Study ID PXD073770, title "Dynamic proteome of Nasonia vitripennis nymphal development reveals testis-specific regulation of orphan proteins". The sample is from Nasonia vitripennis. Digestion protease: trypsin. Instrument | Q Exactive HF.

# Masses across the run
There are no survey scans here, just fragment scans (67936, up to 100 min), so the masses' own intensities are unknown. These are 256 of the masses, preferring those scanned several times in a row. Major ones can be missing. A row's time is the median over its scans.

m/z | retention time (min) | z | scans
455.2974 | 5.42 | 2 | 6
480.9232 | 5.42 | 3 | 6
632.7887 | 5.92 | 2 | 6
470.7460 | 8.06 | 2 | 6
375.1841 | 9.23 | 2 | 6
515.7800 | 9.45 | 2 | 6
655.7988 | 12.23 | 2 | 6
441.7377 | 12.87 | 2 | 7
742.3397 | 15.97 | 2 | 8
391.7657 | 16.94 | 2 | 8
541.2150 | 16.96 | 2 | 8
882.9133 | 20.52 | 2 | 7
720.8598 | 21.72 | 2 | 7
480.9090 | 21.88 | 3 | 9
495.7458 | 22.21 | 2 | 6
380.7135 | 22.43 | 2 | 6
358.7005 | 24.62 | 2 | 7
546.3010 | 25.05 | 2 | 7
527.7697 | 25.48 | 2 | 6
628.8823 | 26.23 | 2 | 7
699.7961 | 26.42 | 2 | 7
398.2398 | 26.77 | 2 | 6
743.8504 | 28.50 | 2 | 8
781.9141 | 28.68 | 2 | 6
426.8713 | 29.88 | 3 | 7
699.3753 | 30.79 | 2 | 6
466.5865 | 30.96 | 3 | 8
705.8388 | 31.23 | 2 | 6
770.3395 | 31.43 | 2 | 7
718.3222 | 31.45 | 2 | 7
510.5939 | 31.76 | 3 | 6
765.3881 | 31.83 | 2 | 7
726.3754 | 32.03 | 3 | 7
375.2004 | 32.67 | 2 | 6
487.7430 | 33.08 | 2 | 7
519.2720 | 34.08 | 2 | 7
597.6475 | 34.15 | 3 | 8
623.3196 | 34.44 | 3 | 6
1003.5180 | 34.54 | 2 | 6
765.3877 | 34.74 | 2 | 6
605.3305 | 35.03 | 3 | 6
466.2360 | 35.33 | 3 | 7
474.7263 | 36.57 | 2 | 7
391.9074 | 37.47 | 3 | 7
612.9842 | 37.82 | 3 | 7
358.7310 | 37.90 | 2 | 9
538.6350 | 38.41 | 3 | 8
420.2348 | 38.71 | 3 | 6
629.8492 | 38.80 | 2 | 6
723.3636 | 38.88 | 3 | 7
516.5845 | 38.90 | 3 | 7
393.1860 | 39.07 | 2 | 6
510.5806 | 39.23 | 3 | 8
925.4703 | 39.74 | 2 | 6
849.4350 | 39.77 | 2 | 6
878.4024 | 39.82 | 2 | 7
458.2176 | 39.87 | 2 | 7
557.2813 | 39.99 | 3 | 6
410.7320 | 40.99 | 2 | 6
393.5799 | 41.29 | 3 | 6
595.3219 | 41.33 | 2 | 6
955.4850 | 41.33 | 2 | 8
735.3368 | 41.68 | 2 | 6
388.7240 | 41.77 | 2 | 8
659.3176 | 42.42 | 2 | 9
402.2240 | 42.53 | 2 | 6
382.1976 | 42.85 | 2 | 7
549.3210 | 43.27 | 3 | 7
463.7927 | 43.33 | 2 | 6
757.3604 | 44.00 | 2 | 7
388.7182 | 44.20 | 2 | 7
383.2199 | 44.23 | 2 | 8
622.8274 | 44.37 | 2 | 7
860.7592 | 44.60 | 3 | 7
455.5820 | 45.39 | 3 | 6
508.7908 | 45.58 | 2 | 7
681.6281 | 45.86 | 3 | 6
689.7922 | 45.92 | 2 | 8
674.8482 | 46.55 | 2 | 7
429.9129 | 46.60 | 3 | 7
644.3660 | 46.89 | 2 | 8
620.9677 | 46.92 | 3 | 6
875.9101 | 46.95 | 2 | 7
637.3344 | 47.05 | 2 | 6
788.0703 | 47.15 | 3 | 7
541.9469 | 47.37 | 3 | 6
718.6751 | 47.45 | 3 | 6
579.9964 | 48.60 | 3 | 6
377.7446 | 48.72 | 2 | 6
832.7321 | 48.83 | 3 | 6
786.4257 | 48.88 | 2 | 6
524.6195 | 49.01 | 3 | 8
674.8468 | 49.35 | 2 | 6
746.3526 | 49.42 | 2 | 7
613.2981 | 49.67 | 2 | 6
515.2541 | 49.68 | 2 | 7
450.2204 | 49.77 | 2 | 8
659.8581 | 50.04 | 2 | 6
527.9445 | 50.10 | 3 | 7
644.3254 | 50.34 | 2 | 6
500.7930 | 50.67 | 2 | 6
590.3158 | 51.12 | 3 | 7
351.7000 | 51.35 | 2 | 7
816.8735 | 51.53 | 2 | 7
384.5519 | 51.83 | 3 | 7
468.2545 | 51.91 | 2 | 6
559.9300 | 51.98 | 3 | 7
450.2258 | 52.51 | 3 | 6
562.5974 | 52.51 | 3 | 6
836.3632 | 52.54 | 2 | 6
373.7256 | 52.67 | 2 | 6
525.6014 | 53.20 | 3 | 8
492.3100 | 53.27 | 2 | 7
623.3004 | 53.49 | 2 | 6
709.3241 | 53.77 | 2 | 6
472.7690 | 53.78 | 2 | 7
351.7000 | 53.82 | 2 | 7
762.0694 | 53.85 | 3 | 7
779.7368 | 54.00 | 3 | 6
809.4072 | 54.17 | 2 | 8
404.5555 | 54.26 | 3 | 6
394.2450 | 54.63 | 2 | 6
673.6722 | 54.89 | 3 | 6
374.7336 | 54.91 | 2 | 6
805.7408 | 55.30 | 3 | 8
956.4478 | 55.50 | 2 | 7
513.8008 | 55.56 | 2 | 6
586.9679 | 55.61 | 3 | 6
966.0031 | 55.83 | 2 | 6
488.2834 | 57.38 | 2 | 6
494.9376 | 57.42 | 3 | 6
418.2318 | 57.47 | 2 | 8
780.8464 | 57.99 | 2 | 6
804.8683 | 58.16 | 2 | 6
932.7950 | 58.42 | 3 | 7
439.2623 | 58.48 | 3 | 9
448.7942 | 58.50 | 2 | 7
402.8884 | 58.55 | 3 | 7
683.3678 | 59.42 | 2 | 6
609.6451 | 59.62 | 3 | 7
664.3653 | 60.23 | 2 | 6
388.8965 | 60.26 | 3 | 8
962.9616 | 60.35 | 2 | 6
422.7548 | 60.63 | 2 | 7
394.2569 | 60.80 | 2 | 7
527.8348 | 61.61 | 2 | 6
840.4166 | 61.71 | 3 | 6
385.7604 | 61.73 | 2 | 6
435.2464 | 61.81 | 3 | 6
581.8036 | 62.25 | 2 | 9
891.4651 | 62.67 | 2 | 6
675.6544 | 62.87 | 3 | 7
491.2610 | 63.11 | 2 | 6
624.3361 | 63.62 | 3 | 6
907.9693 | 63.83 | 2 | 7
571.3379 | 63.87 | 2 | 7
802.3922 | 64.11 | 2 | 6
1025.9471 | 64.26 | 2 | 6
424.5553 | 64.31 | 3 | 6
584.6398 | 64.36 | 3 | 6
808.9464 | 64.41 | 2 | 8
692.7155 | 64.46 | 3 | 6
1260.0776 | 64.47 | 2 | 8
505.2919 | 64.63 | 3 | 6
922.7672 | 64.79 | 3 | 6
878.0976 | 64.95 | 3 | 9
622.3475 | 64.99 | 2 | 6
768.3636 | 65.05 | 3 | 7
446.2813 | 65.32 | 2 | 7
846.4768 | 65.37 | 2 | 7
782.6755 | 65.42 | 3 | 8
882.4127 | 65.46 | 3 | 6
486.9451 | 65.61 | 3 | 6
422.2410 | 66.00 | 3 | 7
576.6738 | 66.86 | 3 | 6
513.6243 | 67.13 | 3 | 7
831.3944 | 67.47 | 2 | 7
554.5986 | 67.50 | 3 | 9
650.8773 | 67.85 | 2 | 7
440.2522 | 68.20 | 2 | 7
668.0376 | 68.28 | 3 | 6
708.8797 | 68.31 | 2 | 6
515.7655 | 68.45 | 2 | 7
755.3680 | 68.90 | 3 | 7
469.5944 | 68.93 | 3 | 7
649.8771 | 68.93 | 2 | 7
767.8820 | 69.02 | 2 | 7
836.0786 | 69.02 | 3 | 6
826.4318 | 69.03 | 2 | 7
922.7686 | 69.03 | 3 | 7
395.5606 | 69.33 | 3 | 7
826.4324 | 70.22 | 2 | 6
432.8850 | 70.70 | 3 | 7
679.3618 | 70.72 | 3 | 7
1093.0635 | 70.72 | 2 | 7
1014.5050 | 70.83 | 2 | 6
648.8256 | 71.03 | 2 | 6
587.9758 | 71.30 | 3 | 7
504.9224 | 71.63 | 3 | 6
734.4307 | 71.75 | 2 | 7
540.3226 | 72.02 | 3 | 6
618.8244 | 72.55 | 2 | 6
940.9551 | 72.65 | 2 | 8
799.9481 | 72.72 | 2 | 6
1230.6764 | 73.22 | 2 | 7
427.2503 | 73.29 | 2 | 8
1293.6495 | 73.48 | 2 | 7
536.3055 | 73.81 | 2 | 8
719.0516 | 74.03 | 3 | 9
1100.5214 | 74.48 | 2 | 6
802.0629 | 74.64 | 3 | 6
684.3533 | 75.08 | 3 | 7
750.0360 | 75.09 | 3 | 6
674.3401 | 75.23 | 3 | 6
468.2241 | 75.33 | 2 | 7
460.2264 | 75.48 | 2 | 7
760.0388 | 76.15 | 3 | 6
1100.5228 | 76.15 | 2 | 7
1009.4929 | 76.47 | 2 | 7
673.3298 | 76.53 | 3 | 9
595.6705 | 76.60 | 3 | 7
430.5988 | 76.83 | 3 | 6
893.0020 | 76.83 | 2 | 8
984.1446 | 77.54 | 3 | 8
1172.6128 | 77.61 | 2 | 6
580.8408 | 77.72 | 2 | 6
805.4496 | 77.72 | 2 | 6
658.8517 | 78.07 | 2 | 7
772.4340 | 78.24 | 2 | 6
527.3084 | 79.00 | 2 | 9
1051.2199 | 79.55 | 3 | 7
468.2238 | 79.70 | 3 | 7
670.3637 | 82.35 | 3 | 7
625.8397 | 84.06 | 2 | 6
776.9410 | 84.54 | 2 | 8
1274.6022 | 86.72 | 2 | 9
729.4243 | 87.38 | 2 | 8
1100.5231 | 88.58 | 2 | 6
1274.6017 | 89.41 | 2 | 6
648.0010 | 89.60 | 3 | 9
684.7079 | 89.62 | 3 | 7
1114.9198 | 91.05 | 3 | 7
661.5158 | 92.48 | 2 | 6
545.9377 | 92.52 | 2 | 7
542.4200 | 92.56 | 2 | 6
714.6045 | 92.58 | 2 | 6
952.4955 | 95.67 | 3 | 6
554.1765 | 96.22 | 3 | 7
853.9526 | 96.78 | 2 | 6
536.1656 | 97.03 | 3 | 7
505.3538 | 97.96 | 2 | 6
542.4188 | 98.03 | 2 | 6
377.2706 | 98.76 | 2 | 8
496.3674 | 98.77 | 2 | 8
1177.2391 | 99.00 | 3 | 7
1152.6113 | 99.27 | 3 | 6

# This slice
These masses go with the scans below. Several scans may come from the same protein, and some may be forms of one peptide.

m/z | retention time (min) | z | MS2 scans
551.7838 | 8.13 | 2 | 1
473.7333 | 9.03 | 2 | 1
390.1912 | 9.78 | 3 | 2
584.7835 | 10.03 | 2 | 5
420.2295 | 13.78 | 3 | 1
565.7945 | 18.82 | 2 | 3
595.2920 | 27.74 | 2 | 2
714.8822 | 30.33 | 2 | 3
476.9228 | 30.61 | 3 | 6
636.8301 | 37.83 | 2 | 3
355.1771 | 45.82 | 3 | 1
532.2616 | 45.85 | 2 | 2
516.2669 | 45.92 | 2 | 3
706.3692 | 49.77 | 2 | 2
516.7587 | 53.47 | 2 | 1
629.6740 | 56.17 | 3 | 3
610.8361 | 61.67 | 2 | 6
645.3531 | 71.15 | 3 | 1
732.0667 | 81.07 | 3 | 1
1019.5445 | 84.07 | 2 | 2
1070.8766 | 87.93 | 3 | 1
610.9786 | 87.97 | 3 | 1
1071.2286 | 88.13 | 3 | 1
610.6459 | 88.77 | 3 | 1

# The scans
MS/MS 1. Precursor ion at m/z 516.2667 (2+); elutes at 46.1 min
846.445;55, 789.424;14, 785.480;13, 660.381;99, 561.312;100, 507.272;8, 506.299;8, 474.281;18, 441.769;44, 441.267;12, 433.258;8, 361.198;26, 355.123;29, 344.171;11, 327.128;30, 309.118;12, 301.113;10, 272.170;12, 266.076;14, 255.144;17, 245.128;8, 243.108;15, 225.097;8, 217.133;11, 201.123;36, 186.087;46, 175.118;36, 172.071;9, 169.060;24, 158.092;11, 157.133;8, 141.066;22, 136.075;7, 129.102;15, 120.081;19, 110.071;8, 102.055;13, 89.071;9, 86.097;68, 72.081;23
First choice: ANGEVSIWR - 99%
Assignments:
| m/z | ion |
|---|---|
| 175.118 | y1 |
| 361.198 | y2 |
| 474.281 | y3 |
| 561.312 | y4 |
| 660.381 | y5 |
| 789.424 | y6 |
| 846.445 | y7 |
| 186.087 | b2 |
| 243.108 | b3 |
| 344.171 | y2-NH3 |
| 169.060 | b2-NH3 |
| 225.097 | b3-H2O |
| 355.123 | b4-NH3 |
| 158.092 | a2 |
| 172.071 | internal NG |
| 201.123 | internal SI |
| 301.113 | internal NGE |
| 72.081 | imm V |
| 86.097 | imm L/I |
| 102.055 | imm E |

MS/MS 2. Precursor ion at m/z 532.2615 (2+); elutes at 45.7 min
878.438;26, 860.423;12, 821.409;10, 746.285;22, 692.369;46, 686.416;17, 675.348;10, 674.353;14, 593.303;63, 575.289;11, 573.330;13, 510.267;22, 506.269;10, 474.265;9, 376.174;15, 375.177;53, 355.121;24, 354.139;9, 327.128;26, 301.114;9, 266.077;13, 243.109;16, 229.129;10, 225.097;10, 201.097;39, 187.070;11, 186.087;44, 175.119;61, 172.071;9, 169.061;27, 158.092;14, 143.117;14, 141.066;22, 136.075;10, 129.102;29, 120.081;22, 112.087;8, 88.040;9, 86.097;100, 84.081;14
Relative to scan 1, the neutral mass is about 31.99 Da heavier. Shared peaks include scan 1's b2, b3 and y1. Shifted by that mass: that scan's y3 to 506.269, y4 to 593.303, y5 to 692.369, y6 to 821.409, y7 to 878.438.
First choice: ANGEVSIW[Dioxidation]R - 90%
Assignments:
| m/z | ion |
|---|---|
| 175.119 | y1 |
| 506.269 | y3 |
| 593.303 | y4 |
| 692.369 | y5 |
| 821.409 | y6 |
| 878.438 | y7 |
| 186.087 | b2 |
| 243.109 | b3 |
| 375.177 | y2-H2O |
| 575.289 | y4-H2O |
| 674.353 | y5-H2O |
| 675.348 | y5-NH3 |
| 860.423 | y7-H2O |
| 169.061 | b2-NH3 |
| 225.097 | b3-H2O |
| 354.139 | b4-H2O |
| 355.121 | b4-NH3 |
| 158.092 | a2 |
| 172.071 | internal NG |
| 187.070 | internal GE |
| 301.114 | internal NGE |
| 86.097 | imm L/I |
| 112.087 | imm R-NH3 |

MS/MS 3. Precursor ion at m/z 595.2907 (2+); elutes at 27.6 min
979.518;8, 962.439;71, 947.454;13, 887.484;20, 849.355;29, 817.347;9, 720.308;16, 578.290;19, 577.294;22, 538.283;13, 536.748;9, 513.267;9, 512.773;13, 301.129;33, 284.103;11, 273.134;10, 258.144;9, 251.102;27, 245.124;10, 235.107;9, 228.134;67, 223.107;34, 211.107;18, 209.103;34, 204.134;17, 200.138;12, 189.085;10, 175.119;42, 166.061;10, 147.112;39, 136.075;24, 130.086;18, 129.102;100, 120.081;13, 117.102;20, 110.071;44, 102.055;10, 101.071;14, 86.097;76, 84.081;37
First choice: VQLEEESEAR - 90%
Assignments:
| m/z | ion |
|---|---|
| 175.119 | y1 |
| 720.308 | y6 |
| 849.355 | y7 |
| 962.439 | y8 |
| 228.134 | b2 |
| 536.748 | y9-H2O 2+ |
| 211.107 | b2-NH3 |
| 200.138 | a2 |
| 86.097 | imm L/I |
| 101.071 | imm Q |
| 102.055 | imm E |

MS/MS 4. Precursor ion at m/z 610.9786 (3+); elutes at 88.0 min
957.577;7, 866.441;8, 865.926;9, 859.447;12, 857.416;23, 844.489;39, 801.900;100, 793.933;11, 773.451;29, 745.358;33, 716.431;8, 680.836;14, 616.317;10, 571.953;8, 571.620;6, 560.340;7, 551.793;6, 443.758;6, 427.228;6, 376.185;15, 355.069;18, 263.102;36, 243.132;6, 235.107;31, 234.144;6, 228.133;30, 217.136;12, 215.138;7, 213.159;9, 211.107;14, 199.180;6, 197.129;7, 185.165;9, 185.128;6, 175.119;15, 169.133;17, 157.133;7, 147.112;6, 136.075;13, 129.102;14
First choice: VQLEEESEARLELER as its M+1 isotope - 99%
Assignments:
| m/z | ion |
|---|---|
| 175.119 | y1 |
| 443.758 | y7 2+ |
| 551.793 | y9 2+ |
| 616.317 | y10 2+ |
| 680.836 | y11 2+ |
| 745.358 | y12 2+ |
| 801.900 | y13 2+ |
| 865.926 | y14 2+ |
| 228.133 | b2 |
| 857.416 | y14-NH3 2+ |
| 211.107 | b2-NH3 |
| 215.138 | internal LE-CO |
| 243.132 | internal LE |

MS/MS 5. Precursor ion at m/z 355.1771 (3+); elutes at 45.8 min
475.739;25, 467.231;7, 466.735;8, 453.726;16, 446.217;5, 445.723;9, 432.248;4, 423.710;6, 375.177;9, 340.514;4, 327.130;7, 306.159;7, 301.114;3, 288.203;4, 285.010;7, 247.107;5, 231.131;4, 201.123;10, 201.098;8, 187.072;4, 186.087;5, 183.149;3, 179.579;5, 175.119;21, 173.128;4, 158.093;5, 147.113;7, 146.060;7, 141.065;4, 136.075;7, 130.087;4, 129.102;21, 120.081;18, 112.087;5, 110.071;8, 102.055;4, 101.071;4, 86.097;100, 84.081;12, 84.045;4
First choice: unassigned

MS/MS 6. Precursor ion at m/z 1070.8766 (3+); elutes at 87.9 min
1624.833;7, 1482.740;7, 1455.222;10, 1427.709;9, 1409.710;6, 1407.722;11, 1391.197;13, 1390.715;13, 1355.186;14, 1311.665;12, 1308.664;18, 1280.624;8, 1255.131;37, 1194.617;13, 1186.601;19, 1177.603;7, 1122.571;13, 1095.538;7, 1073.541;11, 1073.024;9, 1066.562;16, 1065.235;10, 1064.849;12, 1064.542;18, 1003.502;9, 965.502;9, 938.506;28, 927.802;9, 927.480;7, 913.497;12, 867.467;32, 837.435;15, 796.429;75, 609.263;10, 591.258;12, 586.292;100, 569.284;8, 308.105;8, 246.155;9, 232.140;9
First choice: SLVEASLHQVEIEIESVRVQLEEESEAR as its M+2 isotope - 90%
Assignments:
| m/z | ion |
|---|---|
| 246.155 | y2 |
| 1073.024 | y18 2+ |
| 1122.571 | y19 2+ |
| 1186.601 | y20 2+ |
| 1255.131 | y21 2+ |
| 1311.665 | y22 2+ |
| 1355.186 | y23 2+ |
| 1390.715 | y24 2+ |
| 1455.222 | y25 2+ |
| 1003.502 | y26 3+ |
| 837.435 | b8 |
| 965.502 | b9 |
| 586.292 | y10-H2O 2+ |
| 1427.709 | y12-NH3 |
| 1177.603 | y20-H2O 2+ |
| 569.284 | b6-H2O |
| 1064.542 | parent-NH3 3+ |
Probably co-isolated: FC[Carbamidomethyl]SLTPSTTTALFFEVVNQQAAPIPQEGR, charge 3, m/z 1070.54; its peaks: y2 232.140, b2 308.105, y7 796.429, y8 867.467, y9 938.506, y10 1066.562, y11 1194.617, y12 1308.664, y13 1407.722

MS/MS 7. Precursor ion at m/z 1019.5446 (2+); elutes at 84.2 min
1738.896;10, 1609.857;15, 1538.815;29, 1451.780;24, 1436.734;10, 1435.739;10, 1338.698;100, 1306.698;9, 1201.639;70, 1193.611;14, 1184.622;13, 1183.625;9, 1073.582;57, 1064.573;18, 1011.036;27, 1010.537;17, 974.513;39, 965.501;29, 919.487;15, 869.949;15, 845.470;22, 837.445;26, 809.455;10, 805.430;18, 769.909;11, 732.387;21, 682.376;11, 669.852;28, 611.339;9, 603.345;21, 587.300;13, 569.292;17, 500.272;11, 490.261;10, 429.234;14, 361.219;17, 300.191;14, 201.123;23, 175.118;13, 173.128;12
First choice: SLVEASLHQVEIEIESVR - 99%
Assignments:
| m/z | ion |
|---|---|
| 175.118 | y1 |
| 361.219 | y3 |
| 490.261 | y4 |
| 603.345 | y5 |
| 732.387 | y6 |
| 845.470 | y7 |
| 974.513 | y8 |
| 1073.582 | y9 |
| 1201.639 | y10 |
| 1338.698 | y11 |
| 669.852 | y11 2+ |
| 1451.780 | y12 |
| 1538.815 | y13 |
| 769.909 | y13 2+ |
| 1609.857 | y14 |
| 805.430 | y14 2+ |
| 1738.896 | y15 |
| 869.949 | y15 2+ |
| 919.487 | y16 2+ |
| 201.123 | b2 |
| 300.191 | b3 |
| 429.234 | b4 |
| 500.272 | b5 |
| 587.300 | b6 |
| 837.445 | b8 |
| 965.501 | b9 |
| 1064.573 | b10 |
| 1193.611 | b11 |
| 1306.698 | b12 |
| 1435.739 | b13 |
| 1183.625 | y10-H2O |
| 1184.622 | y10-NH3 |
| 569.292 | b6-H2O |
| 682.376 | b7-H2O |
| 173.128 | a2 |
| 809.455 | a8 |
| 1010.537 | parent-H2O 2+ |
| 1011.036 | parent-NH3 2+ |
| 1436.734 | b13 isotope |

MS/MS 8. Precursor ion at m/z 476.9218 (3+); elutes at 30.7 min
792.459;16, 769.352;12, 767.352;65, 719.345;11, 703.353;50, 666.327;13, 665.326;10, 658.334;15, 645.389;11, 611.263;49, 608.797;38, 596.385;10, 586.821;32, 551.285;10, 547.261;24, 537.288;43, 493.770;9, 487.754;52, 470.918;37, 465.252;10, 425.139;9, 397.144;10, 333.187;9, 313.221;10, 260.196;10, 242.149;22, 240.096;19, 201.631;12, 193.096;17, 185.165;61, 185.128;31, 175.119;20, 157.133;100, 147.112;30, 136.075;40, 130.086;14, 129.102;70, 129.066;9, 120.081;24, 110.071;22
First choice: QQVVSQLEDARR - 90% or LVDDGHFAADKIK - 5%
Another sequence also explains some of the peaks.
Assignments (top candidate):
| m/z | ion |
|---|---|
| 175.119 | y1 |
| 201.631 | y3 2+ |
| 487.754 | y8 2+ |
| 537.288 | y9 2+ |
| 586.821 | y10 2+ |
| 240.096 | b2-NH3 |
| 470.918 | parent-H2O 3+ |

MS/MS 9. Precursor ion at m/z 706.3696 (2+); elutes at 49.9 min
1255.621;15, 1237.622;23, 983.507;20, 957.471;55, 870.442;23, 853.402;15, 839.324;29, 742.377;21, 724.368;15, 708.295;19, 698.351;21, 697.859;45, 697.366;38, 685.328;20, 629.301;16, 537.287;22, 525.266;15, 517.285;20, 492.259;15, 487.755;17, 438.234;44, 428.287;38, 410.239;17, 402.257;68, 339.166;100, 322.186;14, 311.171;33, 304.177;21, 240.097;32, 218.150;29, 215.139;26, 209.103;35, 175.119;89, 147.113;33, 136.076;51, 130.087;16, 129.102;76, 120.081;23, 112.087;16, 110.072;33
Against scan 8, the neutral mass is about 17.02 Da lighter. Recurring here: scan 8's y1, y8 2+ and y9 2+.
First choice: [Gln->pyro-Glu]-QQVVSQLEDARR - 99%
Assignments:
| m/z | ion |
|---|---|
| 175.119 | y1 |
| 402.257 | y3 |
| 517.285 | y4 |
| 487.755 | y8 2+ |
| 537.287 | y9 2+ |
| 240.097 | b2 |
| 339.166 | b3 |
| 438.234 | b4 |
| 525.266 | b5 |
| 1237.622 | b11 |
| 629.301 | y5-NH3 |
| 742.377 | y6-NH3 |
| 870.442 | y7-NH3 |
| 957.471 | y8-NH3 |
| 311.171 | a3 |
| 410.239 | a4 |
| 697.366 | parent-H2O 2+ |
| 697.859 | parent-NH3 2+ |
| 112.087 | imm R-NH3 |

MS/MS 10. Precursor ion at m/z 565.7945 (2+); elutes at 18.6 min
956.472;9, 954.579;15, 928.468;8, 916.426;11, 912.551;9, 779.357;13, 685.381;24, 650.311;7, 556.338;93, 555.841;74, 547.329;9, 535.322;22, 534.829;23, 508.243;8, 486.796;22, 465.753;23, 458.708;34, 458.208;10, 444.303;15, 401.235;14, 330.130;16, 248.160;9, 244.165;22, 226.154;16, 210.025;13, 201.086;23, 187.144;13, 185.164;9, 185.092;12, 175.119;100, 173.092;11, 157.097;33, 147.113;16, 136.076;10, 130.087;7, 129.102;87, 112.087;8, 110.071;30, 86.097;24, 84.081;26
First choice: AEEVEEIRR - 99%
Assignments:
| m/z | ion |
|---|---|
| 175.119 | y1 |
| 444.303 | y3 |
| 401.235 | y6 2+ |
| 465.753 | y7 2+ |
| 201.086 | b2 |
| 330.130 | b3 |
| 956.472 | b8 |
| 173.092 | a2 |
| 928.468 | a8 |
| 86.097 | imm L/I |
| 112.087 | imm R-NH3 |

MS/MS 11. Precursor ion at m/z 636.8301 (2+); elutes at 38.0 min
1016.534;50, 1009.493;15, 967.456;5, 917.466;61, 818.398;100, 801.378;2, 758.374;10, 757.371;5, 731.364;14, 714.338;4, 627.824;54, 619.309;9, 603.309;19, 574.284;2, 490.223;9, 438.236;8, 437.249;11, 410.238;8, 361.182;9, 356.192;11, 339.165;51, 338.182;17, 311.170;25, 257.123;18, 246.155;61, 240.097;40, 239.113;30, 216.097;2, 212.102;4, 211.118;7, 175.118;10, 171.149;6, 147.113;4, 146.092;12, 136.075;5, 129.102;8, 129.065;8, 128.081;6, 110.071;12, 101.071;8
First choice: QQVVSQLEDAR - 99%
Assignments:
| m/z | ion |
|---|---|
| 175.118 | y1 |
| 246.155 | y2 |
| 361.182 | y3 |
| 490.223 | y4 |
| 603.309 | y5 |
| 731.364 | y6 |
| 818.398 | y7 |
| 917.466 | y8 |
| 1016.534 | y9 |
| 257.123 | b2 |
| 356.192 | b3 |
| 714.338 | y6-NH3 |
| 801.378 | y7-NH3 |
| 239.113 | b2-H2O |
| 240.097 | b2-NH3 |
| 338.182 | b3-H2O |
| 339.165 | b3-NH3 |
| 437.249 | b4-H2O |
| 438.236 | b4-NH3 |
| 1009.493 | b9-H2O |
| 101.071 | a1 |
| 627.824 | parent-H2O 2+ |
| 216.097 | internal SQ |

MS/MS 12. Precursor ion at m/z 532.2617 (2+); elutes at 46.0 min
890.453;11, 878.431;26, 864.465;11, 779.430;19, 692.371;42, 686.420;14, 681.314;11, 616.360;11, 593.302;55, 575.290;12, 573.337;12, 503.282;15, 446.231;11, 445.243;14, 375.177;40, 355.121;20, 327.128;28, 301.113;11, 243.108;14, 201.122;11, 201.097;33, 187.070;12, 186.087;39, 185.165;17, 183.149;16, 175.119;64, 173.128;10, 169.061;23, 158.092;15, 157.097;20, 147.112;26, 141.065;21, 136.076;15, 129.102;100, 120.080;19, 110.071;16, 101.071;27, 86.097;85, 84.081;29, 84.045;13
Same precursor as scan 2 and at about the same time. Recurring here: scan 2's b2, b3, y1, y4, y5 and y7.
First choice: ANGEVSIW[Dioxidation]R - 85%
Assignments:
| m/z | ion |
|---|---|
| 175.119 | y1 |
| 593.302 | y4 |
| 692.371 | y5 |
| 878.431 | y7 |
| 186.087 | b2 |
| 243.108 | b3 |
| 375.177 | y2-H2O |
| 575.290 | y4-H2O |
| 169.061 | b2-NH3 |
| 355.121 | b4-NH3 |
| 158.092 | a2 |
| 301.113 | internal NGE |
| 84.045 | imm E-H2O |
| 86.097 | imm L/I |

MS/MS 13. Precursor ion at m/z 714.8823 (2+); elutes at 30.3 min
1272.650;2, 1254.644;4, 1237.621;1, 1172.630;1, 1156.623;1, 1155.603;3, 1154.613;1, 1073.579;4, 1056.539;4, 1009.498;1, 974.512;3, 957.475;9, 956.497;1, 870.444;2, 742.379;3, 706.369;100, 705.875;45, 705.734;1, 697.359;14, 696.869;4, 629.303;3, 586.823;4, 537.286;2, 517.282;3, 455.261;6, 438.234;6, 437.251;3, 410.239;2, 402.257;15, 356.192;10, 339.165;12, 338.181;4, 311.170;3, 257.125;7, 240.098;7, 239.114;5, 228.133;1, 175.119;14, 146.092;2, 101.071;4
The same neutral mass as scan 8, at another charge and at about the same time. Shared peaks include scan 8's y1, y9 2+ and y10 2+.
First choice: QQVVSQLEDARR - 99%
Assignments:
| m/z | ion |
|---|---|
| 175.119 | y1 |
| 402.257 | y3 |
| 517.282 | y4 |
| 974.512 | y8 |
| 1073.579 | y9 |
| 537.286 | y9 2+ |
| 1172.630 | y10 |
| 586.823 | y10 2+ |
| 257.125 | b2 |
| 356.192 | b3 |
| 455.261 | b4 |
| 1254.644 | b11 |
| 629.303 | y5-NH3 |
| 742.379 | y6-NH3 |
| 870.444 | y7-NH3 |
| 956.497 | y8-H2O |
| 957.475 | y8-NH3 |
| 1056.539 | y9-NH3 |
| 1155.603 | y10-NH3 |
| 239.114 | b2-H2O |
| 240.098 | b2-NH3 |
| 338.181 | b3-H2O |
| 339.165 | b3-NH3 |
| 437.251 | b4-H2O |
| 438.234 | b4-NH3 |
| 1009.498 | b9-H2O |
| 1237.621 | b11-NH3 |
| 101.071 | a1 |
| 705.875 | parent-H2O 2+ |
| 706.369 | parent-NH3 2+ |
| 228.133 | internal QV |

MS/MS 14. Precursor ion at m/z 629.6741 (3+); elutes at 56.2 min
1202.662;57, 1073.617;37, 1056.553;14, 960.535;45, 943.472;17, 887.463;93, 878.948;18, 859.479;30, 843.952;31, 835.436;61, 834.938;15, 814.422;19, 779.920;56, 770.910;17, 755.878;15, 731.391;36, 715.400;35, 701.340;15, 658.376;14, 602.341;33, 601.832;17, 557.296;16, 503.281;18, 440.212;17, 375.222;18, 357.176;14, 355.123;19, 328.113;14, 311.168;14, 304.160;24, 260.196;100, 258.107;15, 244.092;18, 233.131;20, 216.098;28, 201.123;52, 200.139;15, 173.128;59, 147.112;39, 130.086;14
First choice: LSQENIELTKEVQDLK - 99%
Assignments:
| m/z | ion |
|---|---|
| 147.112 | y1 |
| 260.196 | y2 |
| 375.222 | y3 |
| 503.281 | y4 |
| 731.391 | y6 |
| 859.479 | y7 |
| 960.535 | y8 |
| 1073.617 | y9 |
| 1202.662 | y10 |
| 601.832 | y10 2+ |
| 658.376 | y11 2+ |
| 715.400 | y12 2+ |
| 779.920 | y13 2+ |
| 843.952 | y14 2+ |
| 887.463 | y15 2+ |
| 201.123 | b2 |
| 130.086 | y1-NH3 |
| 770.910 | y13-H2O 2+ |
| 834.938 | y14-H2O 2+ |
| 835.436 | y14-NH3 2+ |
| 878.948 | y15-NH3 2+ |
| 311.168 | b3-H2O |
| 440.212 | b4-H2O |
| 173.128 | a2 |
| 216.098 | internal SQ |
| 244.092 | internal EN |
| 258.107 | internal QE |
| 357.176 | internal ENI |

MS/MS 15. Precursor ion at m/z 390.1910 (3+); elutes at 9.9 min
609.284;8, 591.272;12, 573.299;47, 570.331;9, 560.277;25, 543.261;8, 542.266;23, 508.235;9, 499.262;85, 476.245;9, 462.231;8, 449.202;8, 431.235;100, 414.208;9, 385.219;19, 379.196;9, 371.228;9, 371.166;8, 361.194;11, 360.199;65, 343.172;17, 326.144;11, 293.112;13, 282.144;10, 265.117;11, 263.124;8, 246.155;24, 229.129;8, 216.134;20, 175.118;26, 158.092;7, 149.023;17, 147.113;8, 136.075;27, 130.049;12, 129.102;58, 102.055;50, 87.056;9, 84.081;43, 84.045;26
First choice: SKYETEANAR - 99%
Assignments:
| m/z | ion |
|---|---|
| 175.118 | y1 |
| 246.155 | y2 |
| 360.199 | y3 |
| 431.235 | y4 |
| 560.277 | y5 |
| 216.134 | b2 |
| 379.196 | b3 |
| 508.235 | b4 |
| 609.284 | b5 |
| 158.092 | y1-NH3 |
| 229.129 | y2-NH3 |
| 343.172 | y3-NH3 |
| 414.208 | y4-NH3 |
| 542.266 | y5-H2O |
| 591.272 | b5-H2O |
| 265.117 | internal YE-CO |
| 293.112 | internal YE |
| 84.045 | imm E-H2O |
| 84.081 | imm K-NH3 |
| 87.056 | imm N |
| 102.055 | imm E |
| 136.075 | imm Y |
Probably co-isolated: RVENVPNNTK, charge 3, m/z 390.88; its peaks: y1 147.113, b3 385.219, y4 476.245, b4 499.262, y5 573.299

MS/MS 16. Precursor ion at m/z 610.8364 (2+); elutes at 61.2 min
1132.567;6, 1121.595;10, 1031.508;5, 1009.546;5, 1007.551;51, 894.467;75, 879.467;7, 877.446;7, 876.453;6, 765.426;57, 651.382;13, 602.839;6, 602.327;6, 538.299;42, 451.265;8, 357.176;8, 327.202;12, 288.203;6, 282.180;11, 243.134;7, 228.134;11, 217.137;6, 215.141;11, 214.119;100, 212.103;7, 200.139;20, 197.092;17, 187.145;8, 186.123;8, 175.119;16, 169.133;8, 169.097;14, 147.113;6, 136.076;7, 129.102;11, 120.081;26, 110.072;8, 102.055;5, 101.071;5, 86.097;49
First choice: VNIENISYLR - 99%
Assignments:
| m/z | ion |
|---|---|
| 175.119 | y1 |
| 288.203 | y2 |
| 451.265 | y3 |
| 538.299 | y4 |
| 651.382 | y5 |
| 765.426 | y6 |
| 894.467 | y7 |
| 1007.551 | y8 |
| 1121.595 | y9 |
| 214.119 | b2 |
| 327.202 | b3 |
| 876.453 | y7-H2O |
| 877.446 | y7-NH3 |
| 197.092 | b2-NH3 |
| 186.123 | a2 |
| 602.327 | parent-NH3 2+ |
| 200.139 | internal NI-CO |
| 215.141 | internal IE-CO |
| 228.134 | internal NI |
| 243.134 | internal IE |
| 357.176 | internal NIE |
| 86.097 | imm L/I |
| 102.055 | imm E |
| 136.076 | imm Y |

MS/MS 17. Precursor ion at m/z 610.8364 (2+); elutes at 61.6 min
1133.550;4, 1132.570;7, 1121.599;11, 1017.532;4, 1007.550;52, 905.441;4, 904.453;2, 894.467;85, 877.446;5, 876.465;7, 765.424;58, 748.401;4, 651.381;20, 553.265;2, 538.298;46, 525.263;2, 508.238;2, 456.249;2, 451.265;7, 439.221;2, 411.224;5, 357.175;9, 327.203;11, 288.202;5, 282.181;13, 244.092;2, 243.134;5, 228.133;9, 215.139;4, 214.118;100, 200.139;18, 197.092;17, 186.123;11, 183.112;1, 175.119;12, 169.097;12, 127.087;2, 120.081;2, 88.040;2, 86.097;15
Same precursor as scan 16 and at about the same time. Recurring here: that scan's y2, y3, y4, y5, y6, y7, y8 and y9.
First choice: VNIENISYLR - 99%
Assignments:
| m/z | ion |
|---|---|
| 175.119 | y1 |
| 288.202 | y2 |
| 451.265 | y3 |
| 538.298 | y4 |
| 651.381 | y5 |
| 765.424 | y6 |
| 894.467 | y7 |
| 1007.550 | y8 |
| 1121.599 | y9 |
| 214.118 | b2 |
| 327.203 | b3 |
| 456.249 | b4 |
| 748.401 | y6-NH3 |
| 876.465 | y7-H2O |
| 877.446 | y7-NH3 |
| 197.092 | b2-NH3 |
| 439.221 | b4-NH3 |
| 553.265 | b5-NH3 |
| 186.123 | a2 |
| 200.139 | internal NI-CO |
| 215.139 | internal IE-CO |
| 228.133 | internal NI |
| 243.134 | internal IE |
| 244.092 | internal EN |
| 357.175 | internal NIE |
| 86.097 | imm L/I |

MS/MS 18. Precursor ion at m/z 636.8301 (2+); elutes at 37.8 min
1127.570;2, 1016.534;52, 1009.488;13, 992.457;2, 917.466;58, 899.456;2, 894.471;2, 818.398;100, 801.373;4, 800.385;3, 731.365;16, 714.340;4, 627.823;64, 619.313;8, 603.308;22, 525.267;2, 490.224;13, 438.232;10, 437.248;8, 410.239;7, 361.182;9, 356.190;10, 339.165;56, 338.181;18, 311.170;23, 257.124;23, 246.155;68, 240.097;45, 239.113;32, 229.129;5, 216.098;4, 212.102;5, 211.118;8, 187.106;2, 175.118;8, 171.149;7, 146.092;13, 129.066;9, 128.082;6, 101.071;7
The same precursor as scan 11 and at about the same time. The peaks in common include scan 11's y2, y3, y4, y5, y6, y7, y8 and y9.
First choice: QQVVSQLEDAR - 99%
Assignments:
| m/z | ion |
|---|---|
| 175.118 | y1 |
| 246.155 | y2 |
| 361.182 | y3 |
| 490.224 | y4 |
| 603.308 | y5 |
| 731.365 | y6 |
| 818.398 | y7 |
| 917.466 | y8 |
| 1016.534 | y9 |
| 257.124 | b2 |
| 356.190 | b3 |
| 714.340 | y6-NH3 |
| 800.385 | y7-H2O |
| 801.373 | y7-NH3 |
| 899.456 | y8-H2O |
| 1127.570 | y10-NH3 |
| 239.113 | b2-H2O |
| 240.097 | b2-NH3 |
| 338.181 | b3-H2O |
| 339.165 | b3-NH3 |
| 437.248 | b4-H2O |
| 438.232 | b4-NH3 |
| 525.267 | b5-NH3 |
| 894.471 | b8-H2O |
| 1009.488 | b9-H2O |
| 101.071 | a1 |
| 229.129 | a2 |
| 627.823 | parent-H2O 2+ |
| 187.106 | internal VS |
| 216.098 | internal SQ |

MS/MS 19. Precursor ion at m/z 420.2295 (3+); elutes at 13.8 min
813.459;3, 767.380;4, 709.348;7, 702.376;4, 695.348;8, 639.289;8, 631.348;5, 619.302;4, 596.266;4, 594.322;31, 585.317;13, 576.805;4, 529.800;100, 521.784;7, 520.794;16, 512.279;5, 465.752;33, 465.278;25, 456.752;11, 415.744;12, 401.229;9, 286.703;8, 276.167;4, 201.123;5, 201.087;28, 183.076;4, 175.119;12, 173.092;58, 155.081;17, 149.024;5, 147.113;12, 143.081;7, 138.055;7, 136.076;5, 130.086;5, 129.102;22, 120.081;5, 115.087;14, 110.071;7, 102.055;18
Against scan 10, the neutral mass is about 128.09 Da heavier. Recurring here: scan 10's b2. Shifted by that mass, divided by the ion's charge: scan 10's y6 2+ to 465.278 (y7 2+ here), y7 2+ to 529.800 (y8 2+ here).
First choice: AEEVEEIRRK - 99%
Assignments:
| m/z | ion |
|---|---|
| 147.113 | y1 |
| 286.703 | y4 2+ |
| 415.744 | y6 2+ |
| 465.278 | y7 2+ |
| 529.800 | y8 2+ |
| 594.322 | y9 2+ |
| 201.087 | b2 |
| 129.102 | y1-H2O |
| 130.086 | y1-NH3 |
| 813.459 | y6-NH3 |
| 520.794 | y8-H2O 2+ |
| 585.317 | y9-H2O 2+ |
| 183.076 | b2-H2O |
| 173.092 | a2 |
| 102.055 | imm E |

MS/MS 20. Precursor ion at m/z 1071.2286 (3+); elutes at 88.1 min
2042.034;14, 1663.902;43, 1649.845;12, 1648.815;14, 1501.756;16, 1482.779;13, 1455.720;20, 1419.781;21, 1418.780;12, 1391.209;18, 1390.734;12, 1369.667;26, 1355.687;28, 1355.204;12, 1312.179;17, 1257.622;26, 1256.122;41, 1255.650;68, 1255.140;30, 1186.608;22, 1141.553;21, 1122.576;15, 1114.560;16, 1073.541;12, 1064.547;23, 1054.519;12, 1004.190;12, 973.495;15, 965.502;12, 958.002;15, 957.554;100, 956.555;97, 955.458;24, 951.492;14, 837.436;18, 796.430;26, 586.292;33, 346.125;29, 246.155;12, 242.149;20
First choice: SLVEASLHQVEIEIESVRVQLEEESEAR as its M+3 isotope - 50% or SLVEASLHQVEIEIESVRVQ[Deamidated]LEEESEAR as its M+2 isotope - 5%
The 1 Da shift has two readings: isotope or deamidation.
Assignments (top candidate):
| m/z | ion |
|---|---|
| 246.155 | y2 |
| 1122.576 | y19 2+ |
| 1186.608 | y20 2+ |
| 1255.140 | y21 2+ |
| 1355.204 | y23 2+ |
| 1390.734 | y24 2+ |
| 837.436 | b8 |
| 965.502 | b9 |
| 586.292 | y10-H2O 2+ |
| 1064.547 | parent-NH3 3+ |
| 1255.650 | y21 2+ isotope |

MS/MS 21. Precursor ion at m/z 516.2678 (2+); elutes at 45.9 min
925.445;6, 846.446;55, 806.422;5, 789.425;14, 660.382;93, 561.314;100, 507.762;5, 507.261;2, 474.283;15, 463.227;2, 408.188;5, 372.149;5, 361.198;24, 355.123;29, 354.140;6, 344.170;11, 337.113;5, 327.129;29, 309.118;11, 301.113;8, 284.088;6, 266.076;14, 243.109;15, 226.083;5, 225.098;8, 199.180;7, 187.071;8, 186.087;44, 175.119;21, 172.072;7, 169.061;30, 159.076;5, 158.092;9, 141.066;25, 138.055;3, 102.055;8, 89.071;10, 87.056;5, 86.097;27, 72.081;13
The same precursor as scan 1 and at about the same time. Recurring here: scan 1's b3, y1, y2, y3, y4, y5, y6 and y7.
First choice: ANGEVSIWR - 99%
Assignments:
| m/z | ion |
|---|---|
| 175.119 | y1 |
| 361.198 | y2 |
| 474.283 | y3 |
| 561.314 | y4 |
| 660.382 | y5 |
| 789.425 | y6 |
| 846.446 | y7 |
| 186.087 | b2 |
| 243.109 | b3 |
| 372.149 | b4 |
| 344.170 | y2-NH3 |
| 169.061 | b2-NH3 |
| 225.098 | b3-H2O |
| 226.083 | b3-NH3 |
| 354.140 | b4-H2O |
| 355.123 | b4-NH3 |
| 158.092 | a2 |
| 507.261 | parent-H2O 2+ |
| 159.076 | internal GE-CO |
| 172.072 | internal NG |
| 187.071 | internal GE |
| 301.113 | internal NGE |
| 72.081 | imm V |
| 86.097 | imm L/I |
| 87.056 | imm N |
| 102.055 | imm E |

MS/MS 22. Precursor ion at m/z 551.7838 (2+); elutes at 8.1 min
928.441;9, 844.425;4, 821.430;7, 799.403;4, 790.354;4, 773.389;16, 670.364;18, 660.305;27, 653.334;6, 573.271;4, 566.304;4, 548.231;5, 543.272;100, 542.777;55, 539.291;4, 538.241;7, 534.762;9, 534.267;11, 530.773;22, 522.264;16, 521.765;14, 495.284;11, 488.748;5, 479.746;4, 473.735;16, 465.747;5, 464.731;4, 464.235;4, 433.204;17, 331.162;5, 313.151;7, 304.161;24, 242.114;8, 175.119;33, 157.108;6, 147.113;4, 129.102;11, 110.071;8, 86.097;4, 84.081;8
First choice: RRLEDEER - 99%
Assignments:
| m/z | ion |
|---|---|
| 175.119 | y1 |
| 304.161 | y2 |
| 433.204 | y3 |
| 548.231 | y4 |
| 790.354 | y6 |
| 473.735 | y7 2+ |
| 670.364 | b5 |
| 799.403 | b6 |
| 928.441 | b7 |
| 464.731 | b7 2+ |
| 157.108 | y1-H2O |
| 653.334 | b5-NH3 |
| 542.777 | parent-H2O 2+ |
| 543.272 | parent-NH3 2+ |
| 86.097 | imm L/I |
Probably co-isolated: ASTAISSSSHR, charge 2, m/z 552.27; its peaks: b4 331.162, y5 573.271, y6 660.305, y7 773.389, y8 844.425

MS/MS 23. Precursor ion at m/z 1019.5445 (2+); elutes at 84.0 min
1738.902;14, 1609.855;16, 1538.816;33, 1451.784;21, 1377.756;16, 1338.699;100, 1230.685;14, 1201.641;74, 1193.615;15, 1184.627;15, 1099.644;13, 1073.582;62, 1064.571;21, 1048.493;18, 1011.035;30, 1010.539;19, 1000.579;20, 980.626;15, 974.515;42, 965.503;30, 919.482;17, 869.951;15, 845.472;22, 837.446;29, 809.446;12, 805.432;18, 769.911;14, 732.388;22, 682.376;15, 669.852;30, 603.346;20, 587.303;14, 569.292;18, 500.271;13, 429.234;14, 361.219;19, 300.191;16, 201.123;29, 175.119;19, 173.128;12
The same precursor as scan 7 and at about the same time. The peaks in common include scan 7's y12, y13, y13 2+, y14, y14 2+, y15, y15 2+ and y16 2+.
First choice: SLVEASLHQVEIEIESVR - 99%
Assignments:
| m/z | ion |
|---|---|
| 175.119 | y1 |
| 361.219 | y3 |
| 603.346 | y5 |
| 732.388 | y6 |
| 845.472 | y7 |
| 974.515 | y8 |
| 1073.582 | y9 |
| 1201.641 | y10 |
| 1338.699 | y11 |
| 669.852 | y11 2+ |
| 1451.784 | y12 |
| 1538.816 | y13 |
| 769.911 | y13 2+ |
| 1609.855 | y14 |
| 805.432 | y14 2+ |
| 1738.902 | y15 |
| 869.951 | y15 2+ |
| 919.482 | y16 2+ |
| 201.123 | b2 |
| 300.191 | b3 |
| 429.234 | b4 |
| 500.271 | b5 |
| 587.303 | b6 |
| 837.446 | b8 |
| 965.503 | b9 |
| 1064.571 | b10 |
| 1193.615 | b11 |
| 569.292 | b6-H2O |
| 682.376 | b7-H2O |
| 173.128 | a2 |
| 809.446 | a8 |
| 1010.539 | parent-H2O 2+ |
| 1011.035 | parent-NH3 2+ |

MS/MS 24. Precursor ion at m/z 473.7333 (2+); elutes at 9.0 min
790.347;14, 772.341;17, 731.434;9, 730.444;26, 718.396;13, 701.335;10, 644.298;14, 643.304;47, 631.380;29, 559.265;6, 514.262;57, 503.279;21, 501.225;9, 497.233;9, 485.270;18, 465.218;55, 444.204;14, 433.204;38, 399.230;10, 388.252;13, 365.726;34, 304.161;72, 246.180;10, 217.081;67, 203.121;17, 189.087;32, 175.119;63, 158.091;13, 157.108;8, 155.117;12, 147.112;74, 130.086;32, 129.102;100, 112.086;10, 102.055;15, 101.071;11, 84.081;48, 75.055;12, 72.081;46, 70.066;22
Relative to scan 22, the neutral mass is about 156.10 Da lighter. The peaks in common include scan 22's y1, y2 and y3. Moved by the same mass: that scan's b5 to 514.262 (b4 here), b6 to 643.304 (b5 here), b7 to 772.341 (b6 here).
First choice: RLEDEER - 99%
Assignments:
| m/z | ion |
|---|---|
| 175.119 | y1 |
| 304.161 | y2 |
| 433.204 | y3 |
| 399.230 | b3 |
| 514.262 | b4 |
| 643.304 | b5 |
| 772.341 | b6 |
| 157.108 | y1-H2O |
| 158.091 | y1-NH3 |
| 497.233 | b4-NH3 |
| 465.218 | parent-NH3 2+ |
| 102.055 | imm E |
| 112.086 | imm R-NH3 |

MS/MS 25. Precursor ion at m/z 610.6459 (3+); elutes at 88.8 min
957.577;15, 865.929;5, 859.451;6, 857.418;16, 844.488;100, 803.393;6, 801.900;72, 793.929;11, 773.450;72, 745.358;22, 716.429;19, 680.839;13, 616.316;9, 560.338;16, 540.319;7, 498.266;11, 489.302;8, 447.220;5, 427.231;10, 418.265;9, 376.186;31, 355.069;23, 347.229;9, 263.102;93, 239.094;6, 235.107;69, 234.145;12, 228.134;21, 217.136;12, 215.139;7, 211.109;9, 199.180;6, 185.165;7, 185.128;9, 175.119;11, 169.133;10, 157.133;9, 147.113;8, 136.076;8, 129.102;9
First choice: VQLEEESEARLELER - 90%
Assignments:
| m/z | ion |
|---|---|
| 175.119 | y1 |
| 616.316 | y10 2+ |
| 680.839 | y11 2+ |
| 745.358 | y12 2+ |
| 801.900 | y13 2+ |
| 865.929 | y14 2+ |
| 228.134 | b2 |
| 857.418 | y14-NH3 2+ |
| 211.109 | b2-NH3 |
Probably co-isolated: DFIAGGVAAAISK, charge 2, m/z 610.34; its peaks: y1 147.113, y2 234.145, b2 263.102, y3 347.229, b3 376.186, y4 418.265, b4 447.220, y5 489.302, y6 560.338, y8 716.429, y9 773.450, y10 844.488, y11 957.577

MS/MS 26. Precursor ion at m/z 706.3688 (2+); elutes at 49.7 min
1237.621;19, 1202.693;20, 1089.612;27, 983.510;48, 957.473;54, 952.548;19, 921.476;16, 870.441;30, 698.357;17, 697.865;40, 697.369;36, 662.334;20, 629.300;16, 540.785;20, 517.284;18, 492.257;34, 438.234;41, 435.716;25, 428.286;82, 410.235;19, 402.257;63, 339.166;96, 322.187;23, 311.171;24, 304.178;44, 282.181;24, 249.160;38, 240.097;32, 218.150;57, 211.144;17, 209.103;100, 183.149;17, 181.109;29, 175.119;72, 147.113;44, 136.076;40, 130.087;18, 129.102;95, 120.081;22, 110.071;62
The same precursor as scan 9 and at about the same time. Shared peaks include that scan's b2, b3, b4, b11, y1, y3 and y4.
First choice: [Gln->pyro-Glu]-QQVVSQLEDARR - 99%
Assignments:
| m/z | ion |
|---|---|
| 175.119 | y1 |
| 402.257 | y3 |
| 517.284 | y4 |
| 240.097 | b2 |
| 339.166 | b3 |
| 438.234 | b4 |
| 1237.621 | b11 |
| 629.300 | y5-NH3 |
| 870.441 | y7-NH3 |
| 957.473 | y8-NH3 |
| 311.171 | a3 |
| 697.369 | parent-H2O 2+ |
| 697.865 | parent-H2O 2+ isotope |
Probably co-isolated: HALHTYFLPLAK, charge 2, m/z 705.90; its peaks: y1 147.113, b2 209.103, y2 218.150, b3 322.187, y4 428.286, y8 952.548, b8 983.510, y9 1089.612, y10 1202.693

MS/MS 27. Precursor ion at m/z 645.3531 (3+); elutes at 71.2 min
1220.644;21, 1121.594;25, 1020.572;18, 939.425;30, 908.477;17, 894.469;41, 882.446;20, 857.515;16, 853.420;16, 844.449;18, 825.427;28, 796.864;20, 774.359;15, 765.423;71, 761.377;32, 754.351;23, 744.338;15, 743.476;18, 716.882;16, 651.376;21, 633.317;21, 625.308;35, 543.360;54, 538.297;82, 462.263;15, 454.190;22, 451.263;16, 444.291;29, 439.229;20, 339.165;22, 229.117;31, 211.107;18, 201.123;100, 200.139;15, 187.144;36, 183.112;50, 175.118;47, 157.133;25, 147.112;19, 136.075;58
First choice: EVQDLKVNIENISYLR as its M+1 isotope - 99%
Assignments:
| m/z | ion |
|---|---|
| 175.118 | y1 |
| 451.263 | y3 |
| 538.297 | y4 |
| 651.376 | y5 |
| 765.423 | y6 |
| 894.469 | y7 |
| 1121.594 | y9 |
| 1220.644 | y10 |
| 229.117 | b2 |
| 439.229 | y7-NH3 2+ |
| 844.449 | y14-NH3 2+ |
| 211.107 | b2-H2O |
| 339.165 | b3-H2O |
| 454.190 | b4-H2O |
| 908.477 | b8-H2O |
| 633.317 | b11-NH3 2+ |
| 201.123 | a2 |
| 136.075 | imm Y |

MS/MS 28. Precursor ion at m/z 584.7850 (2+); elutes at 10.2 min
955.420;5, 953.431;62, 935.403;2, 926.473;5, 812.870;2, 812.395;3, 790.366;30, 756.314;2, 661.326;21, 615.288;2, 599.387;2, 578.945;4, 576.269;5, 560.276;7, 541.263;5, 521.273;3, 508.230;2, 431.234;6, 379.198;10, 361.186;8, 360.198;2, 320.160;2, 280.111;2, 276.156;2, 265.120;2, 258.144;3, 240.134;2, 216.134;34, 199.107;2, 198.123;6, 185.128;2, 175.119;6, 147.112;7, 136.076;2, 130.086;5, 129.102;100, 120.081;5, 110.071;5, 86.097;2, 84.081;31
The same neutral mass as scan 15, in a different charge state and at about the same time. Recurring here: scan 15's b2, b3, y1, y3, y4 and y5.
First choice: SKYETEANAR - 99%
Assignments:
| m/z | ion |
|---|---|
| 175.119 | y1 |
| 360.198 | y3 |
| 431.234 | y4 |
| 560.276 | y5 |
| 661.326 | y6 |
| 790.366 | y7 |
| 953.431 | y8 |
| 541.263 | y9 2+ |
| 216.134 | b2 |
| 379.198 | b3 |
| 198.123 | b2-H2O |
| 199.107 | b2-NH3 |
| 361.186 | b3-H2O |
| 576.269 | parent-NH3 2+ |
| 84.081 | imm K-NH3 |
| 136.076 | imm Y |

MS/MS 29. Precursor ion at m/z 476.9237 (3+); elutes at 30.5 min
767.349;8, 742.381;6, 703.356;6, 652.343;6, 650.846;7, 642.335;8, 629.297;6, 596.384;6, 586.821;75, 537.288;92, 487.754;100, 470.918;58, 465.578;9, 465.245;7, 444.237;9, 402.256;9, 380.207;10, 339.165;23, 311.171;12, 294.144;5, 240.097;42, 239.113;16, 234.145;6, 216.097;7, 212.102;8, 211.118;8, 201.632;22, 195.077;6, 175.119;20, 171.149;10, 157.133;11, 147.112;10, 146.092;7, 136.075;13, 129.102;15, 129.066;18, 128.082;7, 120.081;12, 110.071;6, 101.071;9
Same neutral mass as scan 13, at another charge and at about the same time. Shared peaks include scan 13's y1, y3, y9 2+ and y10 2+.
First choice: QQVVSQLEDARR - 99%
Assignments:
| m/z | ion |
|---|---|
| 175.119 | y1 |
| 402.256 | y3 |
| 201.632 | y3 2+ |
| 380.207 | y6 2+ |
| 444.237 | y7 2+ |
| 487.754 | y8 2+ |
| 537.288 | y9 2+ |
| 586.821 | y10 2+ |
| 650.846 | y11 2+ |
| 629.297 | y5-NH3 |
| 742.381 | y6-NH3 |
| 642.335 | y11-NH3 2+ |
| 239.113 | b2-H2O |
| 240.097 | b2-NH3 |
| 339.165 | b3-NH3 |
| 652.343 | b6-H2O |
| 101.071 | a1 |
| 470.918 | parent-H2O 3+ |
| 216.097 | internal SQ |

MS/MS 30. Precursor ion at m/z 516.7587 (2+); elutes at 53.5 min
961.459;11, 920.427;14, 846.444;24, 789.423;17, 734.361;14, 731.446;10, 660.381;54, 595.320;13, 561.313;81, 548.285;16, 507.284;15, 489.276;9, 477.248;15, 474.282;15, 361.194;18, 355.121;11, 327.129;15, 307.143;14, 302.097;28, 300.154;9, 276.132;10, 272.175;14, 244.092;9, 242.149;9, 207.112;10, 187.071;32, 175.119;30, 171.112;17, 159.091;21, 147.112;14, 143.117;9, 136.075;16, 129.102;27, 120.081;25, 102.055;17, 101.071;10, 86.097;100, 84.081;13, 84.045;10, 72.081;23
Relative to scan 21, the neutral mass is about 0.98 Da heavier. The peaks in common include scan 21's y1, y2, y3, y4, y5, y6 and y7. Shifted by that mass: that scan's b2 to 187.071, b3 to 244.092.
First choice: AN[Deamidated]GEVSIWR - 99%
Assignments:
| m/z | ion |
|---|---|
| 175.119 | y1 |
| 361.194 | y2 |
| 474.282 | y3 |
| 561.313 | y4 |
| 660.381 | y5 |
| 789.423 | y6 |
| 846.444 | y7 |
| 187.071 | b2 |
| 244.092 | b3 |
| 355.121 | b4-H2O |
| 302.097 | internal N[Deamidated]GE |
| 72.081 | imm V |
| 84.045 | imm E-H2O |
| 86.097 | imm L/I |
| 102.055 | imm E |
| 159.091 | imm W |

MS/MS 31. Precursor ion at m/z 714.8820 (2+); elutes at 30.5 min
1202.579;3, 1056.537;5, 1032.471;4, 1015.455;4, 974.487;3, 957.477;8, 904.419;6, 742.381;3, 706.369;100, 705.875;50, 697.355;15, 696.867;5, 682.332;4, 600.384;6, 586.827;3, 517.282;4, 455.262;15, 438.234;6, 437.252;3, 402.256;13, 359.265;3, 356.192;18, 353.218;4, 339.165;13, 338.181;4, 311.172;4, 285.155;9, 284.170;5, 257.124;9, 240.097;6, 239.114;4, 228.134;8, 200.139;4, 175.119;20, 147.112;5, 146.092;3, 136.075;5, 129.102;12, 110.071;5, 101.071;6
Same neutral mass as scan 29, in a different charge state and at about the same time. The peaks in common include scan 29's y1, y3 and y10 2+.
First choice: QQVVSQLEDARR - 99%
Assignments:
| m/z | ion |
|---|---|
| 175.119 | y1 |
| 402.256 | y3 |
| 517.282 | y4 |
| 586.827 | y10 2+ |
| 257.124 | b2 |
| 356.192 | b3 |
| 455.262 | b4 |
| 742.381 | y6-NH3 |
| 957.477 | y8-NH3 |
| 1056.537 | y9-NH3 |
| 239.114 | b2-H2O |
| 240.097 | b2-NH3 |
| 338.181 | b3-H2O |
| 339.165 | b3-NH3 |
| 437.252 | b4-H2O |
| 438.234 | b4-NH3 |
| 101.071 | a1 |
| 705.875 | parent-H2O 2+ |
| 706.369 | parent-NH3 2+ |
Probably co-isolated: LNGIQYENVDHK, charge 2, m/z 715.36; its peaks: y1 147.112, b2 228.134, y2 284.170, b3 285.155, y7 904.419, y8 1032.471, y10 1202.579

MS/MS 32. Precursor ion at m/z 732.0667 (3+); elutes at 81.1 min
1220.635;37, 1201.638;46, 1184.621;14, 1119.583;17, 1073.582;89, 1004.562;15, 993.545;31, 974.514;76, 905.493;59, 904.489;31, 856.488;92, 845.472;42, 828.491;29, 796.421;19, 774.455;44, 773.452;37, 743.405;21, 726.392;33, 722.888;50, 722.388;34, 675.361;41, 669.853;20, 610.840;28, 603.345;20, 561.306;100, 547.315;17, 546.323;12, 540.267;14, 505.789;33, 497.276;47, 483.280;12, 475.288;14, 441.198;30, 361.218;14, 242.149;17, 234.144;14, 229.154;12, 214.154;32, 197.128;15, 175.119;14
Relative to scan 7, the neutral mass is about 156.10 Da heavier. The peaks in common include scan 7's y1, y3, y5, y7, y8, y9, y10 and y11 2+. Moved by the same mass: that scan's b6 to 743.405 (b7 here), b8 to 993.545 (b9 here).
First choice: RSLVEASLHQVEIEIESVR - 99%
Assignments:
| m/z | ion |
|---|---|
| 175.119 | y1 |
| 361.218 | y3 |
| 603.345 | y5 |
| 845.472 | y7 |
| 974.514 | y8 |
| 1073.582 | y9 |
| 1201.638 | y10 |
| 669.853 | y11 2+ |
| 726.392 | y12 2+ |
| 743.405 | b7 |
| 856.488 | b8 |
| 993.545 | b9 |
| 497.276 | b9 2+ |
| 561.306 | b10 2+ |
| 610.840 | b11 2+ |
| 675.361 | b12 2+ |
| 796.421 | b14 2+ |
| 1184.621 | y10-NH3 |
| 828.491 | a8 |
Probably co-isolated: QLTDVMGGLAGALSK, charge 2, m/z 730.89; its peaks: y2 234.144, b2 242.149, y5 475.288, y6 546.323, y9 773.452, y10 904.489

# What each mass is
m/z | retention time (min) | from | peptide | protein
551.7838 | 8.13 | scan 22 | RRLEDEER | Paramyosin (A0A7M7H8N9)
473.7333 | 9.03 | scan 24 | RLEDEER | Paramyosin (A0A7M7H8N9)
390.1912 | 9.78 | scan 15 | SKYETEANAR | Paramyosin (A0A7M7H8N9)
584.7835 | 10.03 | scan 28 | SKYETEANAR | Paramyosin (A0A7M7H8N9)
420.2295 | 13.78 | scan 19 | AEEVEEIRRK | Paramyosin (A0A7M7H8N9)
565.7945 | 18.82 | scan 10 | AEEVEEIRR | Paramyosin (A0A7M7H8N9)
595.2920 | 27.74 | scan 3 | VQLEEESEAR | Paramyosin (A0A7M7H8N9)
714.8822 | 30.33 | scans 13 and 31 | QQVVSQLEDARR | Paramyosin (A0A7M7H8N9)
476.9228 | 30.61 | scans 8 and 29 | QQVVSQLEDARR | Paramyosin (A0A7M7H8N9)
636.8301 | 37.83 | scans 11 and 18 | QQVVSQLEDAR | Paramyosin (A0A7M7H8N9)
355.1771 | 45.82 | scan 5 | unlabelled | -
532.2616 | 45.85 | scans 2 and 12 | ANGEVSIW[Dioxidation]R | Paramyosin (A0A7M7H8N9)
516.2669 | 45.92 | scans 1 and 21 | ANGEVSIWR | Paramyosin (A0A7M7H8N9)
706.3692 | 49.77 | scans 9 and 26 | [Gln->pyro-Glu]-QQVVSQLEDARR | Paramyosin (A0A7M7H8N9)
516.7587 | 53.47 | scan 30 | AN[Deamidated]GEVSIWR | Paramyosin (A0A7M7H8N9)
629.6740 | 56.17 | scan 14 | LSQENIELTKEVQDLK | Paramyosin (A0A7M7H8N9)
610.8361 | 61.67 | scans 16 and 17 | VNIENISYLR | Paramyosin (A0A7M7H8N9)
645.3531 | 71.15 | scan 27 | EVQDLKVNIENISYLR as its M+1 isotope | Paramyosin (A0A7M7H8N9)
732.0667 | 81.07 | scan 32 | RSLVEASLHQVEIEIESVR | Paramyosin (A0A7M7H8N9)
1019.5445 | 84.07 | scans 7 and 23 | SLVEASLHQVEIEIESVR | Paramyosin (A0A7M7H8N9)
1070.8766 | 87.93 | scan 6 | SLVEASLHQVEIEIESVRVQLEEESEAR as its M+2 isotope | Paramyosin (A0A7M7H8N9)
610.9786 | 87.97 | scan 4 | VQLEEESEARLELER as its M+1 isotope | Paramyosin (A0A7M7H8N9)
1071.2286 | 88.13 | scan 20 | SLVEASLHQVEIEIESVRVQLEEESEAR as its M+3 isotope (uncertain) | Paramyosin (A0A7M7H8N9), if the peptide is right
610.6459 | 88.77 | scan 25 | VQLEEESEARLELER | Paramyosin (A0A7M7H8N9)

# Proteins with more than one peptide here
- Scans 1, 2, 3, 4, 6, 7, 8, 9, 10, 11, 12, 13, 14, 15, 16, 17, 18, 19, 21, 22, 23, 24, 25, 26, 27, 28, 29, 30, 31 and 32: 16 peptides of Paramyosin (100114679, A0A7M7H8N9). These scans cover residues 208-252, 254-287 and 292-320 of its 877 residues. Scan 20 may belong here too.